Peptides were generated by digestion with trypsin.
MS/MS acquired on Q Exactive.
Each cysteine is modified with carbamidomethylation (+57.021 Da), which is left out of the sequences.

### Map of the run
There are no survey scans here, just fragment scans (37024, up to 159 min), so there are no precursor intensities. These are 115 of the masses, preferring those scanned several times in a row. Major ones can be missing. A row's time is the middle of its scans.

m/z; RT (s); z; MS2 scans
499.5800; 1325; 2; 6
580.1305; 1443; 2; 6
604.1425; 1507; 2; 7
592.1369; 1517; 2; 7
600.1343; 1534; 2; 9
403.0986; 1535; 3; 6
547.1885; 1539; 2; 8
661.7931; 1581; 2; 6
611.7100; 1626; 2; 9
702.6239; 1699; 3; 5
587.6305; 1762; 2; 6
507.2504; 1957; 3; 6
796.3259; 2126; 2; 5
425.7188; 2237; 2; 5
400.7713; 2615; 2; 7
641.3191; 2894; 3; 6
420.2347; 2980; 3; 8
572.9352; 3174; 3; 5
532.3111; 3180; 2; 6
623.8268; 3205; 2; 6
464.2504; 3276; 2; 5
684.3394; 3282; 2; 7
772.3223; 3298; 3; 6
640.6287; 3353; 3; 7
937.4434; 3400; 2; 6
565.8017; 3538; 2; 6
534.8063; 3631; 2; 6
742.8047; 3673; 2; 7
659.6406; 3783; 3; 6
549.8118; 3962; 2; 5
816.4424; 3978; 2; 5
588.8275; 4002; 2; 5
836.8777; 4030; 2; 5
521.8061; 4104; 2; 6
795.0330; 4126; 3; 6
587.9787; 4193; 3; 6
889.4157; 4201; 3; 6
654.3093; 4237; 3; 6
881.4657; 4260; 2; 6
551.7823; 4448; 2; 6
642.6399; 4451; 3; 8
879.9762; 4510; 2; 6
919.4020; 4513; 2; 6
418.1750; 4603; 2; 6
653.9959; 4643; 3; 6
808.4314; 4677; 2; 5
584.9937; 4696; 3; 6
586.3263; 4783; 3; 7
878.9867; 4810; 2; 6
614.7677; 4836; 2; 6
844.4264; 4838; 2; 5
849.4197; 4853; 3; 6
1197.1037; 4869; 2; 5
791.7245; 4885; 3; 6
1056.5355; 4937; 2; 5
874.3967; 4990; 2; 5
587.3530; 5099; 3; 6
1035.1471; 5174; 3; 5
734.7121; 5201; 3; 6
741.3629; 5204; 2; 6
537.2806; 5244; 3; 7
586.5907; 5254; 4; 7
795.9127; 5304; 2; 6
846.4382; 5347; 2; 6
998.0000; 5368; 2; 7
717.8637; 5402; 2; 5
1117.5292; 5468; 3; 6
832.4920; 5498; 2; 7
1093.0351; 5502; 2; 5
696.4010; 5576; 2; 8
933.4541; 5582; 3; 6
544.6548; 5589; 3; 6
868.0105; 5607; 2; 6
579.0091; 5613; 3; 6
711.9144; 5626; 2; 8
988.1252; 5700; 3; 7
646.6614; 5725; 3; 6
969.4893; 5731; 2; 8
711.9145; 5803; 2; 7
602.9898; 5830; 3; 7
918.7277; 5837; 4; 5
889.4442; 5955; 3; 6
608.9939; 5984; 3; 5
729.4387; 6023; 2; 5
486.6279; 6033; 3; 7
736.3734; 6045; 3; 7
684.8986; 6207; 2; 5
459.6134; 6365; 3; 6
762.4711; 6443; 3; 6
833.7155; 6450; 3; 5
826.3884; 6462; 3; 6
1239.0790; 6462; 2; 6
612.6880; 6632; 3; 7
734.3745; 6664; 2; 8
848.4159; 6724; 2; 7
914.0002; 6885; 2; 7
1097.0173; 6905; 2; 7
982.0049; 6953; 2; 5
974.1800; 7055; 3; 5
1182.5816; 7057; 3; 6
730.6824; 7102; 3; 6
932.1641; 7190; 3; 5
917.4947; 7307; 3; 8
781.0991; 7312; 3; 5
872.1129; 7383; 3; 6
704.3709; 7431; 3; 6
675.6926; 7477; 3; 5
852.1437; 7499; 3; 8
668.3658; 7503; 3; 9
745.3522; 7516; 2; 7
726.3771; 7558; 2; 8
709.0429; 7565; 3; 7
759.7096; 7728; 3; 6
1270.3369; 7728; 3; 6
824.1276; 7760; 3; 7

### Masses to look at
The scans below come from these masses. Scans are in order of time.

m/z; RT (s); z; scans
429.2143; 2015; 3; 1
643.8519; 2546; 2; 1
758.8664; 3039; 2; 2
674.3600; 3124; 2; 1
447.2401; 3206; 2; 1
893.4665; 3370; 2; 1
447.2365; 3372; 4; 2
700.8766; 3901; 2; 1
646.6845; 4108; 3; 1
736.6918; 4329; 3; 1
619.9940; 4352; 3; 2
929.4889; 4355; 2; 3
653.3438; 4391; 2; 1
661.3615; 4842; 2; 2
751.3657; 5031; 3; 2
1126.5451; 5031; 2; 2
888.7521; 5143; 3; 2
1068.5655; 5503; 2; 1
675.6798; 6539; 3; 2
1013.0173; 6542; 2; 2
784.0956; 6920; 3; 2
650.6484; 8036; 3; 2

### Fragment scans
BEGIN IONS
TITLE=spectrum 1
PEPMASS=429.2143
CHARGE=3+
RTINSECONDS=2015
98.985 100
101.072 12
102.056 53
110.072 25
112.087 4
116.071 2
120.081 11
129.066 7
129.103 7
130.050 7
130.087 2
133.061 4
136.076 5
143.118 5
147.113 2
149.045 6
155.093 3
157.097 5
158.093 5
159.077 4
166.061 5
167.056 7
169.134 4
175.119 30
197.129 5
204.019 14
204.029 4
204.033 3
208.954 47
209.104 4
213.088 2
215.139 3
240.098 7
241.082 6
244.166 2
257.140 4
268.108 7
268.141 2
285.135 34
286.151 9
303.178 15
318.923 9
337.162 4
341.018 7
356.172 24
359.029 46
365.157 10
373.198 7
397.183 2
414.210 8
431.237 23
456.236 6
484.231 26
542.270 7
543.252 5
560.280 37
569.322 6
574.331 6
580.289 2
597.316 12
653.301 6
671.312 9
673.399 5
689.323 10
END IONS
Annotated peaks: 175.119 is y1 | 303.178 is y2 | 431.237 is y3 | 560.280 is y4 | 689.323 is y5 | 285.135 is b2 | 356.172 is b3 | 484.231 is b4 | 597.316 is b5 | 158.093 is y1-NH3 | 286.151 is y2-NH3 | 414.210 is y3-NH3 | 542.270 is y4-H2O | 543.252 is y4-NH3 | 671.312 is y5-H2O | 580.289 is b5-NH3 | 257.140 is a2 | 456.236 is a4 | 569.322 is a5 | 337.162 is int. HAQ | 101.072 is Q immonium | 102.056 is E immonium | 110.072 is H immonium | 112.087 is R-NH3 immonium | 120.081 is F immonium
Proposed peptide: FHAQLEEQQR (confident)

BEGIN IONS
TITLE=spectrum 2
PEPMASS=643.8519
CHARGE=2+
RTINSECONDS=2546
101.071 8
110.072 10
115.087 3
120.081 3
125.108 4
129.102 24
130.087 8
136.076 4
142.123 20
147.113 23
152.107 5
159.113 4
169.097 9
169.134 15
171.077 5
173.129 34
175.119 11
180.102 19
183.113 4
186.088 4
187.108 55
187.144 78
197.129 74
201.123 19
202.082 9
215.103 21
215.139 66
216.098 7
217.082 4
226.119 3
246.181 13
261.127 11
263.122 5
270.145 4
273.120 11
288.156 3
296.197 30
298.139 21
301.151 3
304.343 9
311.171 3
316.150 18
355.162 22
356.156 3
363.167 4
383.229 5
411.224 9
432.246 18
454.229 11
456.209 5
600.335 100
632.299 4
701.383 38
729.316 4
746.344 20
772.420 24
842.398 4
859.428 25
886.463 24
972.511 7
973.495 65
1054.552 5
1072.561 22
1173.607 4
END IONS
Annotated peaks: 147.113 is y1 | 246.181 is y2 | 432.246 is y4 | 600.335 is y6 | 701.383 is y7 | 772.420 is y8 | 886.463 is y9 | 973.495 is y10 | 1072.561 is y11 | 1173.607 is y12 | 215.139 is b2 | 129.102 is y1-H2O | 130.087 is y1-NH3 | 1054.552 is y11-H2O | 197.129 is b2-H2O | 296.197 is b3-H2O | 383.229 is b4-H2O | 187.144 is a2 | 159.113 is int. VS-CO | 169.097 is int. PA | 173.129 is int. TV-CO | 183.113 is int. TV-H2O | 186.088 is int. NA | 187.108 is int. VS | 201.123 is int. TV | 202.082 is int. SN | 226.119 is int. PAG | 270.145 is int. ATP | 273.120 is int. SNA | 288.156 is int. TVS | 301.151 is int. VSN | 355.162 is int. PAGE | 454.229 is int. PAGEV
Proposed peptide: LTVSNATPAGEVK (confident)
Likely co-fragmented peptide: DVTLINNQNEK/2 at m/z 644.33, with 215.103 is b2 | 316.150 is b3 | 632.299 is y5 | 746.344 is y6 | 859.428 is y7 | 972.511 is y8

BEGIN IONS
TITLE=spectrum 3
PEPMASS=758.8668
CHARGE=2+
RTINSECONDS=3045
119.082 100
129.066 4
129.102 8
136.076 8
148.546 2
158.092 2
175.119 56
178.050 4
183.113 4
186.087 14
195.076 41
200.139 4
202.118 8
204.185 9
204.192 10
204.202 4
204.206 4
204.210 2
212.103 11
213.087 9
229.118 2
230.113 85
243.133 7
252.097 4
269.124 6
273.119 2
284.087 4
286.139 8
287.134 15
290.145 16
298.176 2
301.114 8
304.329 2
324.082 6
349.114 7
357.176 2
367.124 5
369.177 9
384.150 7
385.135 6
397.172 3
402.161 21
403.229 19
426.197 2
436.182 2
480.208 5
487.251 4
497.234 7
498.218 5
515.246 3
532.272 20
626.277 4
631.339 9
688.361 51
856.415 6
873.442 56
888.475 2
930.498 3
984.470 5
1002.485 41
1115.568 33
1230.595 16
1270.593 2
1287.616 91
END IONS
Annotated peaks: 175.119 is y1 | 290.145 is y2 | 403.229 is y3 | 532.272 is y4 | 631.339 is y5 | 688.361 is y6 | 873.442 is y8 | 1002.485 is y9 | 1115.568 is y10 | 1230.595 is y11 | 1287.616 is y12 | 230.113 is b2 | 287.134 is b3 | 402.161 is b4 | 515.246 is b5 | 158.092 is y1-NH3 | 273.119 is y2-NH3 | 856.415 is y8-NH3 | 984.470 is y9-H2O | 1270.593 is y12-NH3 | 212.103 is b2-H2O | 213.087 is b2-NH3 | 269.124 is b3-H2O | 384.150 is b4-H2O | 385.135 is b4-NH3 | 497.234 is b5-H2O | 498.218 is b5-NH3 | 626.277 is b6-H2O | 202.118 is a2 | 487.251 is a5 | 129.066 is int. AG | 186.087 is int. QG | 229.118 is int. DL | 243.133 is int. LE | 286.139 is int. GDL | 301.114 is int. QGD | 357.176 is int. LEN
Proposed peptide: TQGDLENAGVEIDR (confident)

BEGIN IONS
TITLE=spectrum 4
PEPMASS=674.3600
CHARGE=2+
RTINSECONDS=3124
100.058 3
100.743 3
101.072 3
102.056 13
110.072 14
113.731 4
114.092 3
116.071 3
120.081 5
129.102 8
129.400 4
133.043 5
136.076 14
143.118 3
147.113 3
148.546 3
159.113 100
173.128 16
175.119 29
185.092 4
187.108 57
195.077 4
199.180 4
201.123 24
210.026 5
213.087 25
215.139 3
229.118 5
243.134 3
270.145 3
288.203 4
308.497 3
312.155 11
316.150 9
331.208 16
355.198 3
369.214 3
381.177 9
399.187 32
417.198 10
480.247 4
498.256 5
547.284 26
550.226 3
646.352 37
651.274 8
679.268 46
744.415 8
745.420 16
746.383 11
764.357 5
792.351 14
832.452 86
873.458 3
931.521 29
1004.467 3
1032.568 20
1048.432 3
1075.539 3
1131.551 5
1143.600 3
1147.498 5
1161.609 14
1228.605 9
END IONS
Annotated peaks: 175.119 is y1 | 331.208 is y3 | 547.284 is y5 | 646.352 is y6 | 745.420 is y7 | 832.452 is y8 | 931.521 is y9 | 1032.568 is y10 | 1161.609 is y11 | 187.108 is b2 | 316.150 is b3 | 417.198 is b4 | 1143.600 is y11-H2O | 399.187 is b4-H2O | 498.256 is b5-H2O | 159.113 is a2 | 173.128 is int. TV-CO | 201.123 is int. TV | 229.118 is int. VE | 102.056 is E immonium
Proposed peptide: SVETVSVVSEGVR (confident)

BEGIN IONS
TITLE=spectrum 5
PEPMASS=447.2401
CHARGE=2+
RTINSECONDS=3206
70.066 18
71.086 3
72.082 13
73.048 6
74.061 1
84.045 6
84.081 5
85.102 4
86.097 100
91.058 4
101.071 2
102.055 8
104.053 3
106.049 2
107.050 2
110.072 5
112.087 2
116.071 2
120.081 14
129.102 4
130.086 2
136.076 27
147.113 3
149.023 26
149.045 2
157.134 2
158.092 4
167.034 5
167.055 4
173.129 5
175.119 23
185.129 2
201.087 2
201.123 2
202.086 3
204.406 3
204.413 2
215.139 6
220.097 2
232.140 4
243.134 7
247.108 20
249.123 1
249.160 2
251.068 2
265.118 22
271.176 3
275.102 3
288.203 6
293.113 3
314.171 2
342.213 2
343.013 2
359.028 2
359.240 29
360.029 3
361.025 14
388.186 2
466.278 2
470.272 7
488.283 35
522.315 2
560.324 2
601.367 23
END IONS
Annotated peaks: 175.119 is y1 | 288.203 is y2 | 359.240 is y3 | 488.283 is y4 | 601.367 is y5 | 293.113 is b2 | 158.092 is y1-NH3 | 271.176 is y2-NH3 | 342.213 is y3-NH3 | 470.272 is y4-H2O | 275.102 is b2-H2O | 388.186 is b3-H2O | 102.055 is a1 | 265.118 is a2 | 157.134 is int. AL-CO | 185.129 is int. AL | 201.087 is int. EA | 215.139 is int. LE-CO | 243.134 is int. LE | 314.171 is int. LEA | 84.045 is E-H2O immonium | 86.097 is L/I immonium | 112.087 is R-NH3 immonium | 136.076 is Y immonium
Proposed peptide: EYLEALR (probable)

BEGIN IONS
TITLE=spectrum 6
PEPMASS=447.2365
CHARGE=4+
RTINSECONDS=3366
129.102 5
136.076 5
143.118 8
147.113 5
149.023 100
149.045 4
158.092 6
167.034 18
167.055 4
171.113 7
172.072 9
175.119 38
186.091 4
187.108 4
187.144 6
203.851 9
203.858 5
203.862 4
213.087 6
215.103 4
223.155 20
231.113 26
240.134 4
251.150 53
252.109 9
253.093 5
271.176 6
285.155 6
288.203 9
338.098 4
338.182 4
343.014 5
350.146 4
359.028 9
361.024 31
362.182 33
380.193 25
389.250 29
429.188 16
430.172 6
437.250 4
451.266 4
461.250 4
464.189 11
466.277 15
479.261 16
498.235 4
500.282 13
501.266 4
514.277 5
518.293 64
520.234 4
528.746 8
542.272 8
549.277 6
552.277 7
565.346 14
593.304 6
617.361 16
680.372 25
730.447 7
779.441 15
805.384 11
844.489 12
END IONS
Annotated peaks: 175.119 is y1 | 288.203 is y2 | 389.250 is y3 | 518.293 is y4 | 617.361 is y5 | 730.447 is y6 | 844.489 is y7 | 251.150 is b2 | 380.193 is b3 | 479.261 is b4 | 240.134 is b4++ | 593.304 is b5 | 805.384 is b7 | 528.746 is b9++ | 158.092 is y1-NH3 | 271.176 is y2-NH3 | 500.282 is y4-H2O | 501.266 is y4-NH3 | 362.182 is b3-H2O | 461.250 is b4-H2O | 520.234 is b9-NH3++ | 223.155 is a2 | 451.266 is a4 | 213.087 is int. PD | 252.109 is int. HN | 253.093 is int. DH | 350.146 is int. PDH | 464.189 is int. NPDH
Proposed peptide: HLEVNPDHNIVETLR (confident)

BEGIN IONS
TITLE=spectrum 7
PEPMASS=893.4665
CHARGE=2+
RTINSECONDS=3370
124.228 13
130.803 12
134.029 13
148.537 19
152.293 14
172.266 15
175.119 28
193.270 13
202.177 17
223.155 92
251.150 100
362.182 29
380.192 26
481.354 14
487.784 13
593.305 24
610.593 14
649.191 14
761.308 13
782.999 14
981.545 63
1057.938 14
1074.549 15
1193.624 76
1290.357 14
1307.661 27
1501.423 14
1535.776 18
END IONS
Same neutral mass as scan 6, at another charge and at about the same time. Shared peaks include that scan's b2, b3, b5 and y1.
Annotated peaks: 175.119 is y1 | 981.545 is y8 | 1193.624 is y10 | 1307.661 is y11 | 1535.776 is y13 | 251.150 is b2 | 380.192 is b3 | 593.305 is b5 | 362.182 is b3-H2O | 223.155 is a2
Proposed peptide: HLEVNPDHNIVETLR (probable)

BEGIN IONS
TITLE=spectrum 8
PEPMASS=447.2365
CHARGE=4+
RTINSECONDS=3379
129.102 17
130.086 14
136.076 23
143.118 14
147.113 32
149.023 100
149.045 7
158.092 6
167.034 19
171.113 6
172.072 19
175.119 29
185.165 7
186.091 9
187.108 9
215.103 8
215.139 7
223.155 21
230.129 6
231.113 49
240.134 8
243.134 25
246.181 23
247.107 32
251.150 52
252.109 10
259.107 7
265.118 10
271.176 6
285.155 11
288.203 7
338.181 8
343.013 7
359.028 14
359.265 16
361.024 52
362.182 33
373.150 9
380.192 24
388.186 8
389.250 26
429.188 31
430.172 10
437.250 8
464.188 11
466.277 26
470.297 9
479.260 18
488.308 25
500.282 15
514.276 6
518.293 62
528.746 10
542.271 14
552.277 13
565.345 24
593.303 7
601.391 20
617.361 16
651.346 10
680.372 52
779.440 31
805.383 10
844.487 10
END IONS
Same precursor as scan 6 and at about the same time. Shared peaks include that scan's b7, b9++, y1, y2, y3, y4, y5 and y7.
Annotated peaks: 175.119 is y1 | 288.203 is y2 | 389.250 is y3 | 518.293 is y4 | 617.361 is y5 | 844.487 is y7 | 251.150 is b2 | 380.192 is b3 | 479.260 is b4 | 240.134 is b4++ | 593.303 is b5 | 805.383 is b7 | 528.746 is b9++ | 158.092 is y1-NH3 | 271.176 is y2-NH3 | 500.282 is y4-H2O | 362.182 is b3-H2O | 223.155 is a2 | 464.188 is int. NPDH
Proposed peptide: HLEVNPDHNIVETLR (confident)

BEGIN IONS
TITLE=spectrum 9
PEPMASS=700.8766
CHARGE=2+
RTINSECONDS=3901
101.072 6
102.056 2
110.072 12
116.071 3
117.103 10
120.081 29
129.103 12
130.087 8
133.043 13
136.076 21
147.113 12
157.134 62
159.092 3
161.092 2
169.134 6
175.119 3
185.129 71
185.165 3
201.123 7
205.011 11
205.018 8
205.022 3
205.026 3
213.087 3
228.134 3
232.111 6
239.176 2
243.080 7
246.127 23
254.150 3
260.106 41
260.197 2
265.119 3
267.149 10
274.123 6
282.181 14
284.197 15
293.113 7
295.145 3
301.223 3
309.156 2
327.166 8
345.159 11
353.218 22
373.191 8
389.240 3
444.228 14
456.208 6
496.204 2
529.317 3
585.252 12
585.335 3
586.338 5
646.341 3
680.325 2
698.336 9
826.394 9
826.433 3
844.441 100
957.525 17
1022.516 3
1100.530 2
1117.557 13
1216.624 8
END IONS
Annotated peaks: 147.113 is y1 | 260.197 is y2 | 389.240 is y3 | 646.341 is y5 | 844.441 is y7 | 957.525 is y8 | 1117.557 is y9 | 1216.624 is y10 | 185.129 is b2 | 284.197 is b3 | 444.228 is b4 | 129.103 is y1-H2O | 130.087 is y1-NH3 | 826.433 is y7-H2O | 1100.530 is y9-NH3 | 157.134 is a2 | 232.111 is int. VC-CO | 246.127 is int. CI-CO | 260.106 is int. VC | 274.123 is int. CI | 309.156 is int. PTQ-H2O | 327.166 is int. PTQ | 373.191 is int. IVC | 456.208 is int. PTQE | 585.252 is int. PTQEE | 698.336 is int. PTQEEL | 101.072 is Q immonium | 102.056 is E immonium | 133.043 is C(cam) immonium
Proposed peptide: AIVCIPTQEELK (confident)

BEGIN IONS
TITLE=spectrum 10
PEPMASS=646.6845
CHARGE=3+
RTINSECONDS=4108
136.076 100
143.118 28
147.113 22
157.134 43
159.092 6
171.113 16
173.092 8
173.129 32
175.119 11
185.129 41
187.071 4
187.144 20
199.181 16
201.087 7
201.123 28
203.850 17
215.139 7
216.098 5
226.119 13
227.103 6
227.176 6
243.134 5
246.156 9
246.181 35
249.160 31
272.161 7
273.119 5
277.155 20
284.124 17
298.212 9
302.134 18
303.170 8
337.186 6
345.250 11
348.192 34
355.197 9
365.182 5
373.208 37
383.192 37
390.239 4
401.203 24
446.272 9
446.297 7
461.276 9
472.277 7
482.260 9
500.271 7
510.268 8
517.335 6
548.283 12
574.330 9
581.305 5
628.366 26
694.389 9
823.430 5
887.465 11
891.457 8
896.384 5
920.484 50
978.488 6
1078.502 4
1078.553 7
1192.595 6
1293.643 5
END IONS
Annotated peaks: 147.113 is y1 | 373.208 is y3 | 510.268 is y4 | 581.305 is y5 | 694.389 is y6 | 823.430 is y7 | 920.484 is y8 | 1078.553 is y10 | 1192.595 is y11 | 1293.643 is y12 | 185.129 is b2 | 348.192 is b3 | 461.276 is b4 | 355.197 is y3-H2O | 887.465 is b17-H2O++ | 157.134 is a2 | 173.092 is int. AT | 199.181 is int. LI-CO | 215.139 is int. EL-CO | 216.098 is int. TN | 227.103 is int. PE | 227.176 is int. LI | 243.134 is int. EL | 249.160 is int. LY-CO | 273.119 is int. TNG | 277.155 is int. LY | 298.212 is int. LIA | 390.239 is int. LYL | 548.283 is int. PELAH | 136.076 is Y immonium
Proposed peptide: ALYLIATNGTPELAHPEK (confident)

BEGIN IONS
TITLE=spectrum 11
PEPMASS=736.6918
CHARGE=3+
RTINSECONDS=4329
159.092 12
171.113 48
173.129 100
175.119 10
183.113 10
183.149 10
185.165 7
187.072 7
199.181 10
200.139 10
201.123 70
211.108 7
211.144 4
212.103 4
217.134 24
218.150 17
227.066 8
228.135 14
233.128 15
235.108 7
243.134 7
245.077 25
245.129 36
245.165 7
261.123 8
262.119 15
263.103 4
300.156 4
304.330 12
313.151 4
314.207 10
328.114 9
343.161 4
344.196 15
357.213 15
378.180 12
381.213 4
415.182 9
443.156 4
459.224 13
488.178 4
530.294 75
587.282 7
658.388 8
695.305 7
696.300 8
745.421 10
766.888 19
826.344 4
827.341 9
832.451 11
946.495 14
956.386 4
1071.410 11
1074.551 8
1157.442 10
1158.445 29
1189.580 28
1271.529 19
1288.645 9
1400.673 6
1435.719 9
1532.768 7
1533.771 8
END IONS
Annotated peaks: 218.150 is y2 | 530.294 is y6 | 658.388 is y7 | 745.421 is y8 | 832.451 is y9 | 946.495 is y10 | 1074.551 is y11 | 1189.580 is y12 | 1288.645 is y13 | 1435.719 is y14 | 1532.768 is y15 | 766.888 is y15++ | 171.113 is b2 | 300.156 is b3 | 415.182 is b4 | 200.139 is y2-H2O | 201.123 is y2-NH3 | 313.151 is int. PGSA | 343.161 is int. VDQ | 344.196 is int. PFV | 459.224 is int. PFVD | 587.282 is int. PFVDQ | 1533.771 is y15 isotope
Proposed peptide: GIEDFNPFVDQNSSKPGSAAK (confident)

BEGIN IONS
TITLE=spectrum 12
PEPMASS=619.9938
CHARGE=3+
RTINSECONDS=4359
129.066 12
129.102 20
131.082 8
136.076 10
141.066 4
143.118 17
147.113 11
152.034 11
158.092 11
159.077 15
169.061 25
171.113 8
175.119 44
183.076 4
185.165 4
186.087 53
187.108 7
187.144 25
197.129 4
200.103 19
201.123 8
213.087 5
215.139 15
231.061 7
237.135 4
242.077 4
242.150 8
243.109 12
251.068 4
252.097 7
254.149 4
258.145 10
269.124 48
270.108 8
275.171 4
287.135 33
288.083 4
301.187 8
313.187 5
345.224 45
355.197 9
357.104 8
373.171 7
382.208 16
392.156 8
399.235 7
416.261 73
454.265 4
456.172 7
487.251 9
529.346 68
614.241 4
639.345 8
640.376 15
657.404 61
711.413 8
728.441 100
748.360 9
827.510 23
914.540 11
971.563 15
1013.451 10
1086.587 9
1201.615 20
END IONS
Annotated peaks: 175.119 is y1 | 345.224 is y3 | 416.261 is y4 | 529.346 is y5 | 657.404 is y6 | 728.441 is y7 | 827.510 is y8 | 914.540 is y9 | 971.563 is y10 | 1086.587 is y11 | 1201.615 is y12 | 186.087 is b2 | 287.135 is b3 | 487.251 is b5 | 399.235 is y4-NH3 | 640.376 is y6-NH3 | 711.413 is y7-NH3 | 169.061 is b2-NH3 | 269.124 is b3-H2O | 270.108 is b3-NH3 | 382.208 is b4-H2O | 639.345 is b7-H2O | 1013.451 is b11-H2O | 158.092 is a2 | 129.066 is int. AG | 131.082 is int. SA-CO | 141.066 is int. SA-H2O | 143.118 is int. AV-CO | 159.077 is int. SA | 171.113 is int. AV | 187.108 is int. SV | 187.144 is int. TI-CO | 197.129 is int. TI-H2O | 200.103 is int. AQ | 201.123 is int. IS | 215.139 is int. TI | 231.061 is int. DD | 242.150 is int. QI | 258.145 is int. SAV | 288.083 is int. DDG | 313.187 is int. AQI | 373.171 is int. SAVD
Proposed peptide: GQTISAVDDGSVAQIAGLR (confident)

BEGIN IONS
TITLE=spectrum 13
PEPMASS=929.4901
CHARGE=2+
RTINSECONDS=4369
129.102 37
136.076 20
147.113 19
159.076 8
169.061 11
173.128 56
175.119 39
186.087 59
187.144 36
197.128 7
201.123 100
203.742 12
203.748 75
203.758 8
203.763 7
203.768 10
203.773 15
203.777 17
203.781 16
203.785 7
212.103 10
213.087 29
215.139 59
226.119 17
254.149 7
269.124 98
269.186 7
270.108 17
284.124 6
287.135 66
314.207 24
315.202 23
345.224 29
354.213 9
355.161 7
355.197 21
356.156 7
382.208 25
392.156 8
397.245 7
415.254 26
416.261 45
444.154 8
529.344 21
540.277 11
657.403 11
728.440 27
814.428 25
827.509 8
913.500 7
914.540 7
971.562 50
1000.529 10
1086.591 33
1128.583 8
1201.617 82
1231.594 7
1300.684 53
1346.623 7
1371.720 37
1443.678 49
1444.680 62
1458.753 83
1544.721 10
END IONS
The same neutral mass as scan 12, at another charge and at about the same time. Recurring here: that scan's y5, y6, y7, y8, y9, y10, y11 and y12.
Annotated peaks: 175.119 is y1 | 345.224 is y3 | 416.261 is y4 | 529.344 is y5 | 657.403 is y6 | 728.440 is y7 | 827.509 is y8 | 914.540 is y9 | 971.562 is y10 | 1086.591 is y11 | 1201.617 is y12 | 1300.684 is y13 | 1371.720 is y14 | 1458.753 is y15 | 186.087 is b2 | 287.135 is b3 | 169.061 is b2-NH3 | 269.124 is b3-H2O | 270.108 is b3-NH3 | 382.208 is b4-H2O | 540.277 is b6-H2O | 159.076 is int. SA | 173.128 is int. IS-CO | 187.144 is int. TI-CO | 197.128 is int. TI-H2O | 201.123 is int. IS | 215.139 is int. TI
Proposed peptide: GQTISAVDDGSVAQIAGLR (confident)

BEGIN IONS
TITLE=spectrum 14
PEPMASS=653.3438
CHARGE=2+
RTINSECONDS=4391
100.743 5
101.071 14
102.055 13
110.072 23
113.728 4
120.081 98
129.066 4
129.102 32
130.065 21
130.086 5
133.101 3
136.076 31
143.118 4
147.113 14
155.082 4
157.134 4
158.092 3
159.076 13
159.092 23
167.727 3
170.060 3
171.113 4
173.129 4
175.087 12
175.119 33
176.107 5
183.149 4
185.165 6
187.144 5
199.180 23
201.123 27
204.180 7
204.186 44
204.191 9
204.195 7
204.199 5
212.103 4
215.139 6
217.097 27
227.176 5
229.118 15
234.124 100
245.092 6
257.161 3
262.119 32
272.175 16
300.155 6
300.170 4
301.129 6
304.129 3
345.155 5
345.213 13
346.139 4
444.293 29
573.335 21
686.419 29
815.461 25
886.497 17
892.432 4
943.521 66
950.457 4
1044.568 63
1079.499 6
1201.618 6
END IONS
Annotated peaks: 175.119 is y1 | 444.293 is y4 | 573.335 is y5 | 686.419 is y6 | 815.461 is y7 | 886.497 is y8 | 943.521 is y9 | 1044.568 is y10 | 262.119 is b2 | 158.092 is y1-NH3 | 257.161 is y2-NH3 | 245.092 is b2-NH3 | 345.155 is b3-H2O | 346.139 is b3-NH3 | 234.124 is a2 | 101.071 is int. GA-CO | 129.066 is int. GA | 143.118 is int. GL-CO | 159.076 is int. TG | 171.113 is int. GL | 300.155 is int. IEG | 102.055 is E immonium | 120.081 is F immonium
Proposed peptide: NFTGAEIEGLVR (confident)

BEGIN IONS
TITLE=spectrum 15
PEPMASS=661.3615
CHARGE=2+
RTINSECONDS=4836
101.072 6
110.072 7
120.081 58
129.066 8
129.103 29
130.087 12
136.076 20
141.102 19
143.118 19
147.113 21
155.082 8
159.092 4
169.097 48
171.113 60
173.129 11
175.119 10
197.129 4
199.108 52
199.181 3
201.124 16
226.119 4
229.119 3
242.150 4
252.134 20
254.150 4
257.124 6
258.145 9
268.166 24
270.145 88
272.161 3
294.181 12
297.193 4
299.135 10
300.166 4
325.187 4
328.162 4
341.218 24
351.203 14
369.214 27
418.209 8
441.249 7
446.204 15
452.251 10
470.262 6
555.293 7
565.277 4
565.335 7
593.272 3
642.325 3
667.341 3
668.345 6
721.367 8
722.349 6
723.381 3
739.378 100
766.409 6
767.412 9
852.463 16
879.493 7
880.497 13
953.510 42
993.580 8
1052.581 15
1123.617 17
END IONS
Annotated peaks: 147.113 is y1 | 294.181 is y2 | 441.249 is y3 | 555.293 is y4 | 642.325 is y5 | 739.378 is y6 | 852.463 is y7 | 953.510 is y8 | 1052.581 is y9 | 1123.617 is y10 | 199.108 is b2 | 270.145 is b3 | 369.214 is b4 | 470.262 is b5 | 129.103 is y1-H2O | 130.087 is y1-NH3 | 721.367 is y6-H2O | 722.349 is y6-NH3 | 252.134 is b3-H2O | 351.203 is b4-H2O | 452.251 is b5-H2O | 565.335 is b6-H2O | 171.113 is a2 | 242.150 is a3 | 341.218 is a4 | 141.102 is int. PA-CO | 169.097 is int. PA | 173.129 is int. VT-CO | 201.124 is int. VT | 254.150 is int. AVT-H2O | 268.166 is int. PAV | 272.161 is int. AVT | 299.135 is int. PSN | 446.204 is int. PSNF | 593.272 is int. PSNFF | 120.081 is F immonium
Proposed peptide: TPAVTLPSNFFK (confident)
Likely co-fragmented peptide: GAAGALLVYDITR/2 at m/z 660.37, with 129.066 is b2 | 175.119 is y1 | 257.124 is b4 | 328.162 is b5 | 667.341 is y5 | 766.409 is y6 | 879.493 is y7

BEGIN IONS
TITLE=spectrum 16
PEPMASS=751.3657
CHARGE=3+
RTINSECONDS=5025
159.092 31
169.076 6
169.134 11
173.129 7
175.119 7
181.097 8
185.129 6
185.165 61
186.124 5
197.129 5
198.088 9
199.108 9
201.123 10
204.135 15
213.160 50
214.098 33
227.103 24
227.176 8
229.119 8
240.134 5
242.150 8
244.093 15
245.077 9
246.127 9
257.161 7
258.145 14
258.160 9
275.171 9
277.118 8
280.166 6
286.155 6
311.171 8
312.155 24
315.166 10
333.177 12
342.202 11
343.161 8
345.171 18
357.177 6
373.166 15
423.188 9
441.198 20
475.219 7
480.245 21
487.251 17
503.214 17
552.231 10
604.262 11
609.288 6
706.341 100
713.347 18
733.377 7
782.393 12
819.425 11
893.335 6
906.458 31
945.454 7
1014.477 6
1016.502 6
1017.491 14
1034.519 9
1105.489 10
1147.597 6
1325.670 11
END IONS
Annotated peaks: 204.135 is y2 | 333.177 is y3 | 480.245 is y4 | 609.288 is y5 | 706.341 is y6 | 819.425 is y7 | 906.458 is y8 | 1034.519 is y9 | 1147.597 is y10 | 213.160 is b2 | 342.202 is b3 | 782.393 is b7 | 945.454 is b8 | 1105.489 is b9 | 186.124 is y2-H2O | 315.166 is y3-H2O | 1016.502 is y9-H2O | 1017.491 is y9-NH3 | 185.165 is a2 | 169.134 is int. PV-CO | 173.129 is int. SL-CO | 197.129 is int. PV | 199.108 is int. EP-CO | 201.123 is int. SL | 227.103 is int. EP | 229.119 is int. VE | 242.150 is int. IQ | 245.077 is int. DE | 277.118 is int. EF | 312.155 is int. PVD | 441.198 is int. EPVD | 503.214 is int. PEFE | 604.262 is int. PVDEY
Proposed peptide: LVEPVDEYCIQSLPEFEGK (confident)

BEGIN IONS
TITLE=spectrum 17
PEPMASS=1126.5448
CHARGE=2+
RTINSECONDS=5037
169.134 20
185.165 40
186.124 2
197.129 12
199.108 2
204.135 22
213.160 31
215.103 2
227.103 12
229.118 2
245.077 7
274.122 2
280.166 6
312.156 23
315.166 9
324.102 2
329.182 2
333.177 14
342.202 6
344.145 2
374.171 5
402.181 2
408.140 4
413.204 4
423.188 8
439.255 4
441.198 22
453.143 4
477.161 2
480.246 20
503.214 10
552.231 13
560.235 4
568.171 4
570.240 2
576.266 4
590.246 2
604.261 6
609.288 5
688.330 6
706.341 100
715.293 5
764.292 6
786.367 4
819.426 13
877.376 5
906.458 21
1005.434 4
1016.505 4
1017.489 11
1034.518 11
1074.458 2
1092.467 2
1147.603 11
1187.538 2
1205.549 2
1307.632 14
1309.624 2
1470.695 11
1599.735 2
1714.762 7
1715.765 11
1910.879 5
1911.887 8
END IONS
Same neutral mass as scan 16, in a different charge state and at about the same time. Recurring here: scan 16's y3, y4, y5, y6, y7, y8, y9 and y10.
Annotated peaks: 204.135 is y2 | 333.177 is y3 | 480.246 is y4 | 609.288 is y5 | 706.341 is y6 | 819.426 is y7 | 906.458 is y8 | 1034.518 is y9 | 1147.603 is y10 | 1307.632 is y11 | 1470.695 is y12 | 1599.735 is y13 | 1714.762 is y14 | 1910.879 is y16 | 213.160 is b2 | 342.202 is b3 | 439.255 is b4 | 186.124 is y2-H2O | 315.166 is y3-H2O | 688.330 is y6-H2O | 1016.505 is y9-H2O | 1017.489 is y9-NH3 | 185.165 is a2 | 169.134 is int. PV-CO | 197.129 is int. PV | 199.108 is int. EP-CO | 215.103 is int. VD | 227.103 is int. EP | 229.118 is int. VE | 245.077 is int. DE | 274.122 is int. CI | 312.156 is int. PVD | 324.102 is int. YC | 329.182 is int. IQS | 344.145 is int. VDE | 374.171 is int. PEF | 402.181 is int. CIQ | 408.140 is int. DEY | 441.198 is int. EPVD | 453.143 is int. EYC | 503.214 is int. PEFE | 560.235 is int. PEFEG | 568.171 is int. DEYC | 604.261 is int. PVDEY | 764.292 is int. PVDEYC | 1715.765 is y14 isotope | 1911.887 is y16 isotope
Proposed peptide: LVEPVDEYCIQSLPEFEGK (confident)

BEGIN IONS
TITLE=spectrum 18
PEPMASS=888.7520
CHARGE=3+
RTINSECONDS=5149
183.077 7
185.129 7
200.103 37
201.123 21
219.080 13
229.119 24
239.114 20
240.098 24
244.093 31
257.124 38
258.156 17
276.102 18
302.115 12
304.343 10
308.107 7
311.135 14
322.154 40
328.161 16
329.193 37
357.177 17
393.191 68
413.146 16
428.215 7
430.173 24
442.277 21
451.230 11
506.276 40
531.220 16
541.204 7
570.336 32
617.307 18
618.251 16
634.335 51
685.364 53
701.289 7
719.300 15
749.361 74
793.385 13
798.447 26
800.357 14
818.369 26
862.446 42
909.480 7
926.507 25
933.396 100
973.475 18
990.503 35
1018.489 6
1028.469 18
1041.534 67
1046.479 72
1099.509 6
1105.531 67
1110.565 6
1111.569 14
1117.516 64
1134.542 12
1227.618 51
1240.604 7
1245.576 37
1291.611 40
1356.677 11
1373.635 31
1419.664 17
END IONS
Annotated peaks: 322.154 is y2 | 393.191 is y3 | 506.276 is y4 | 634.335 is y5 | 749.361 is y6 | 862.446 is y7 | 990.503 is y8 | 1105.531 is y9 | 1291.611 is y10 | 1419.664 is y11 | 973.475 is y16++ | 531.220 is b4 | 618.251 is b5 | 719.300 is b6 | 818.369 is b7 | 933.396 is b8 | 1046.479 is b9 | 1117.516 is b10 | 1245.576 is b11 | 1373.635 is b12 | 258.156 is y2-CH4SO | 329.193 is y3-CH4SO | 442.277 is y4-CH4SO | 570.336 is y5-CH4SO | 617.307 is y5-NH3 | 685.364 is y6-CH4SO | 798.447 is y7-CH4SO | 926.507 is y8-CH4SO | 1041.534 is y9-CH4SO | 1227.618 is y10-CH4SO | 701.289 is b6-H2O | 800.357 is b7-H2O | 1028.469 is b9-H2O | 1099.509 is b10-H2O | 1018.489 is a9 | 185.129 is int. LA | 200.103 is int. AQ | 201.123 is int. TV | 219.080 is int. AM[Oxidation] | 229.119 is int. DL | 244.093 is int. DQ | 257.124 is int. QQ | 302.115 is int. WD | 328.161 is int. AQQ | 357.177 is int. DQL | 428.215 is int. DLAQ | 430.173 is int. QWD
Proposed peptide: YTEHSTVDLAQQWDQLDQLAM[Oxidation]R (confident)

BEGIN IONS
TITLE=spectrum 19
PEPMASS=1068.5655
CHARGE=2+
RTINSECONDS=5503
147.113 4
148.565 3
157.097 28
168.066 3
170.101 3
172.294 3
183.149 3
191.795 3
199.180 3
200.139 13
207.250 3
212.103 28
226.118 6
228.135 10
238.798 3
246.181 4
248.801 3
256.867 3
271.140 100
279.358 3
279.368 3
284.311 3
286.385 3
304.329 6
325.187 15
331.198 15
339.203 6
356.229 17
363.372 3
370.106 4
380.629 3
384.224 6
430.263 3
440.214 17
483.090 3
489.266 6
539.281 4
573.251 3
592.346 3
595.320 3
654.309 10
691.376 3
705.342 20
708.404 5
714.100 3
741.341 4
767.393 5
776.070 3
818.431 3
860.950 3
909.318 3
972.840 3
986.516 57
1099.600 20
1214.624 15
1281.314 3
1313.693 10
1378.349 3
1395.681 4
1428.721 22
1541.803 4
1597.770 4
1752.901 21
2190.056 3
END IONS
Annotated peaks: 147.113 is y1 | 246.181 is y2 | 489.266 is y4 | 705.342 is y6 | 818.431 is y7 | 986.516 is y9 | 1099.600 is y10 | 1214.624 is y11 | 1313.693 is y12 | 1428.721 is y13 | 1541.803 is y14 | 1752.901 is y16 | 157.097 is b2 | 271.140 is b3 | 384.224 is b4 | 595.320 is b6 | 708.404 is b7 | 691.376 is b7-NH3 | 356.229 is a4 | 200.139 is int. NL-CO | 212.103 is int. PN | 228.135 is int. NL | 325.187 is int. NLP | 440.214 is int. PNID | 539.281 is int. PNIDV | 654.309 is int. PNIDVD
Proposed peptide: GVNLPNIDVDLPALSEQDVK (confident)

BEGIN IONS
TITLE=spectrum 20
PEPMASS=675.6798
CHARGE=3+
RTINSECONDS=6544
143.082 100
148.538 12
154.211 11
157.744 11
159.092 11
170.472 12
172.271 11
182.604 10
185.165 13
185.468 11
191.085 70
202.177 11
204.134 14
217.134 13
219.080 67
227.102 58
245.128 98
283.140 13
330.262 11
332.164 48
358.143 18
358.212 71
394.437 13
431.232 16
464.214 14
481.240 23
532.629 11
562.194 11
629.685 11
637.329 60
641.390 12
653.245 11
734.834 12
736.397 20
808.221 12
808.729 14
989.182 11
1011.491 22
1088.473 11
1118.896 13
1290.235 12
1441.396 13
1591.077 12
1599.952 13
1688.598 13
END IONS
Annotated peaks: 204.134 is y2 | 481.240 is y4 | 637.329 is y6 | 736.397 is y7 | 1011.491 is y10 | 219.080 is b2 | 332.164 is b3 | 431.232 is b4 | 464.214 is y4-NH3 | 191.085 is a2 | 358.143 is int. PEM
Proposed peptide: SMIVLPEMIGSMVGVYNGK (probable)

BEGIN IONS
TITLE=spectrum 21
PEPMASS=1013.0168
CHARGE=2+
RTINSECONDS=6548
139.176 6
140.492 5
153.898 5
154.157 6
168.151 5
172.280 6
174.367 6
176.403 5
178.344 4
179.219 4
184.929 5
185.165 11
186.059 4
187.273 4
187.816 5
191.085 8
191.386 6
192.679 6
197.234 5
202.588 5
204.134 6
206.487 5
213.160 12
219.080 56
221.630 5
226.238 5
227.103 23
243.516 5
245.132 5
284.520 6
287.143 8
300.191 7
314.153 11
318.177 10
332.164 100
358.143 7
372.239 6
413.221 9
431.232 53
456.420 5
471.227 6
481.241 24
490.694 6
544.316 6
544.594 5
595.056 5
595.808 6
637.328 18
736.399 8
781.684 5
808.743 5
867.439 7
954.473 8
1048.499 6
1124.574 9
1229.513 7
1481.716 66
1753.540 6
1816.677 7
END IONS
Same neutral mass as scan 20, at another charge and at about the same time. The peaks in common include that scan's b2, b3, b4, y2, y4, y6 and y7.
Annotated peaks: 204.134 is y2 | 318.177 is y3 | 481.241 is y4 | 637.328 is y6 | 736.399 is y7 | 867.439 is y8 | 954.473 is y9 | 1124.574 is y11 | 1481.716 is y14 | 219.080 is b2 | 332.164 is b3 | 431.232 is b4 | 544.316 is b5 | 314.153 is b3-H2O | 413.221 is b4-H2O | 191.085 is a2 | 185.165 is int. IV-CO | 213.160 is int. IV | 227.103 is int. PE | 245.132 is int. MI | 358.143 is int. PEM | 471.227 is int. LPEM
Proposed peptide: SMIVLPEMIGSMVGVYNGK (confident)

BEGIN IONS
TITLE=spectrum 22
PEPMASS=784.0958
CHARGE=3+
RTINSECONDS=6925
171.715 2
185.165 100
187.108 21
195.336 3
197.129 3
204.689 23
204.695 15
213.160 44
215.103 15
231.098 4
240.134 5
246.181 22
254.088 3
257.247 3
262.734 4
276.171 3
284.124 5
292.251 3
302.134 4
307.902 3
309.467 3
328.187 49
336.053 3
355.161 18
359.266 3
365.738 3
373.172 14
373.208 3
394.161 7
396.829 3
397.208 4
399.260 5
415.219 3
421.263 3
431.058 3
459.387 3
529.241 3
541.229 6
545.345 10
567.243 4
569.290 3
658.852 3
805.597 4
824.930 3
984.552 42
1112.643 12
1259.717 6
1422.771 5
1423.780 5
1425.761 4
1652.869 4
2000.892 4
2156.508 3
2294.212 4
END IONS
Annotated peaks: 246.181 is y2 | 359.266 is y3 | 545.345 is y4 | 984.552 is y8 | 1112.643 is y9 | 1259.717 is y10 | 1422.771 is y11 | 1652.869 is y13 | 213.160 is b2 | 328.187 is b3 | 185.165 is a2 | 187.108 is int. VS | 215.103 is int. DV | 231.098 is int. TE | 276.171 is int. FK | 284.124 is int. DVS-H2O | 302.134 is int. DVS | 373.172 is int. DVSA | 373.208 is int. SAIT | 394.161 is int. TEY | 415.219 is int. LDVS | 529.241 is int. LNDW | 541.229 is int. TEYF | 1423.780 is y11 isotope
Proposed peptide: VLDVSAITEYFKPLNDWLVK (confident)

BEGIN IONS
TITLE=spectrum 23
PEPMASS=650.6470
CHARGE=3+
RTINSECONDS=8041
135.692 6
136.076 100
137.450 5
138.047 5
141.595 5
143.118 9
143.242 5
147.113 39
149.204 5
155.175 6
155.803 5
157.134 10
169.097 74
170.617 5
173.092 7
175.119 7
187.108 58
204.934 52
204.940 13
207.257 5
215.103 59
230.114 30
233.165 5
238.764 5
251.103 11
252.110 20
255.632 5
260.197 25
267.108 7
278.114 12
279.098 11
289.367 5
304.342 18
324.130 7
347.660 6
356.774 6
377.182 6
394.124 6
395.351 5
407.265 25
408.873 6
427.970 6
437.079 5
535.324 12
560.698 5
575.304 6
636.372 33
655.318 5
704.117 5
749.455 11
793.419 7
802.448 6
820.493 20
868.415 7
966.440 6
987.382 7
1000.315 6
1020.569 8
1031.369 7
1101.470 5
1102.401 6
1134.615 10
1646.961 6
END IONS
Annotated peaks: 147.113 is y1 | 260.197 is y2 | 407.265 is y3 | 535.324 is y4 | 636.372 is y5 | 749.455 is y6 | 820.493 is y7 | 1020.569 is y9 | 1134.615 is y10 | 868.415 is y15++ | 215.103 is b2 | 187.108 is a2 | 230.114 is int. TQ | 251.103 is int. DY-CO | 252.110 is int. HN | 267.108 is int. EH | 279.098 is int. DY | 324.130 is int. GEH | 377.182 is int. TQF | 394.124 is int. DYD | 136.076 is Y immonium
Proposed peptide: VDYDGEHNEAAITQFIK (confident)

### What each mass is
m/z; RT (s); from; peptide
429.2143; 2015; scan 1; FHAQLEEQQR
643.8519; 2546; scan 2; LTVSNATPAGEVK
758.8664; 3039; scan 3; TQGDLENAGVEIDR
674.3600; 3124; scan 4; SVETVSVVSEGVR
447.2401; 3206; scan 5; EYLEALR
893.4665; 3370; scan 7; HLEVNPDHNIVETLR
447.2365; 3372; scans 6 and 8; HLEVNPDHNIVETLR
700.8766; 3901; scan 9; AIVCIPTQEELK
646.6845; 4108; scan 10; ALYLIATNGTPELAHPEK
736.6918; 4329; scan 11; GIEDFNPFVDQNSSKPGSAAK
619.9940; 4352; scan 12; GQTISAVDDGSVAQIAGLR
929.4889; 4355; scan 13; GQTISAVDDGSVAQIAGLR
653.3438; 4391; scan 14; NFTGAEIEGLVR
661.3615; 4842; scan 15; TPAVTLPSNFFK
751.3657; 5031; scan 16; LVEPVDEYCIQSLPEFEGK
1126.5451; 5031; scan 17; LVEPVDEYCIQSLPEFEGK
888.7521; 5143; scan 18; YTEHSTVDLAQQWDQLDQLAM[Oxidation]R
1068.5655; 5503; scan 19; GVNLPNIDVDLPALSEQDVK
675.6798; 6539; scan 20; SMIVLPEMIGSMVGVYNGK
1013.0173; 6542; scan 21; SMIVLPEMIGSMVGVYNGK
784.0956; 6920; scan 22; VLDVSAITEYFKPLNDWLVK
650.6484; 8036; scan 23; VDYDGEHNEAAITQFIK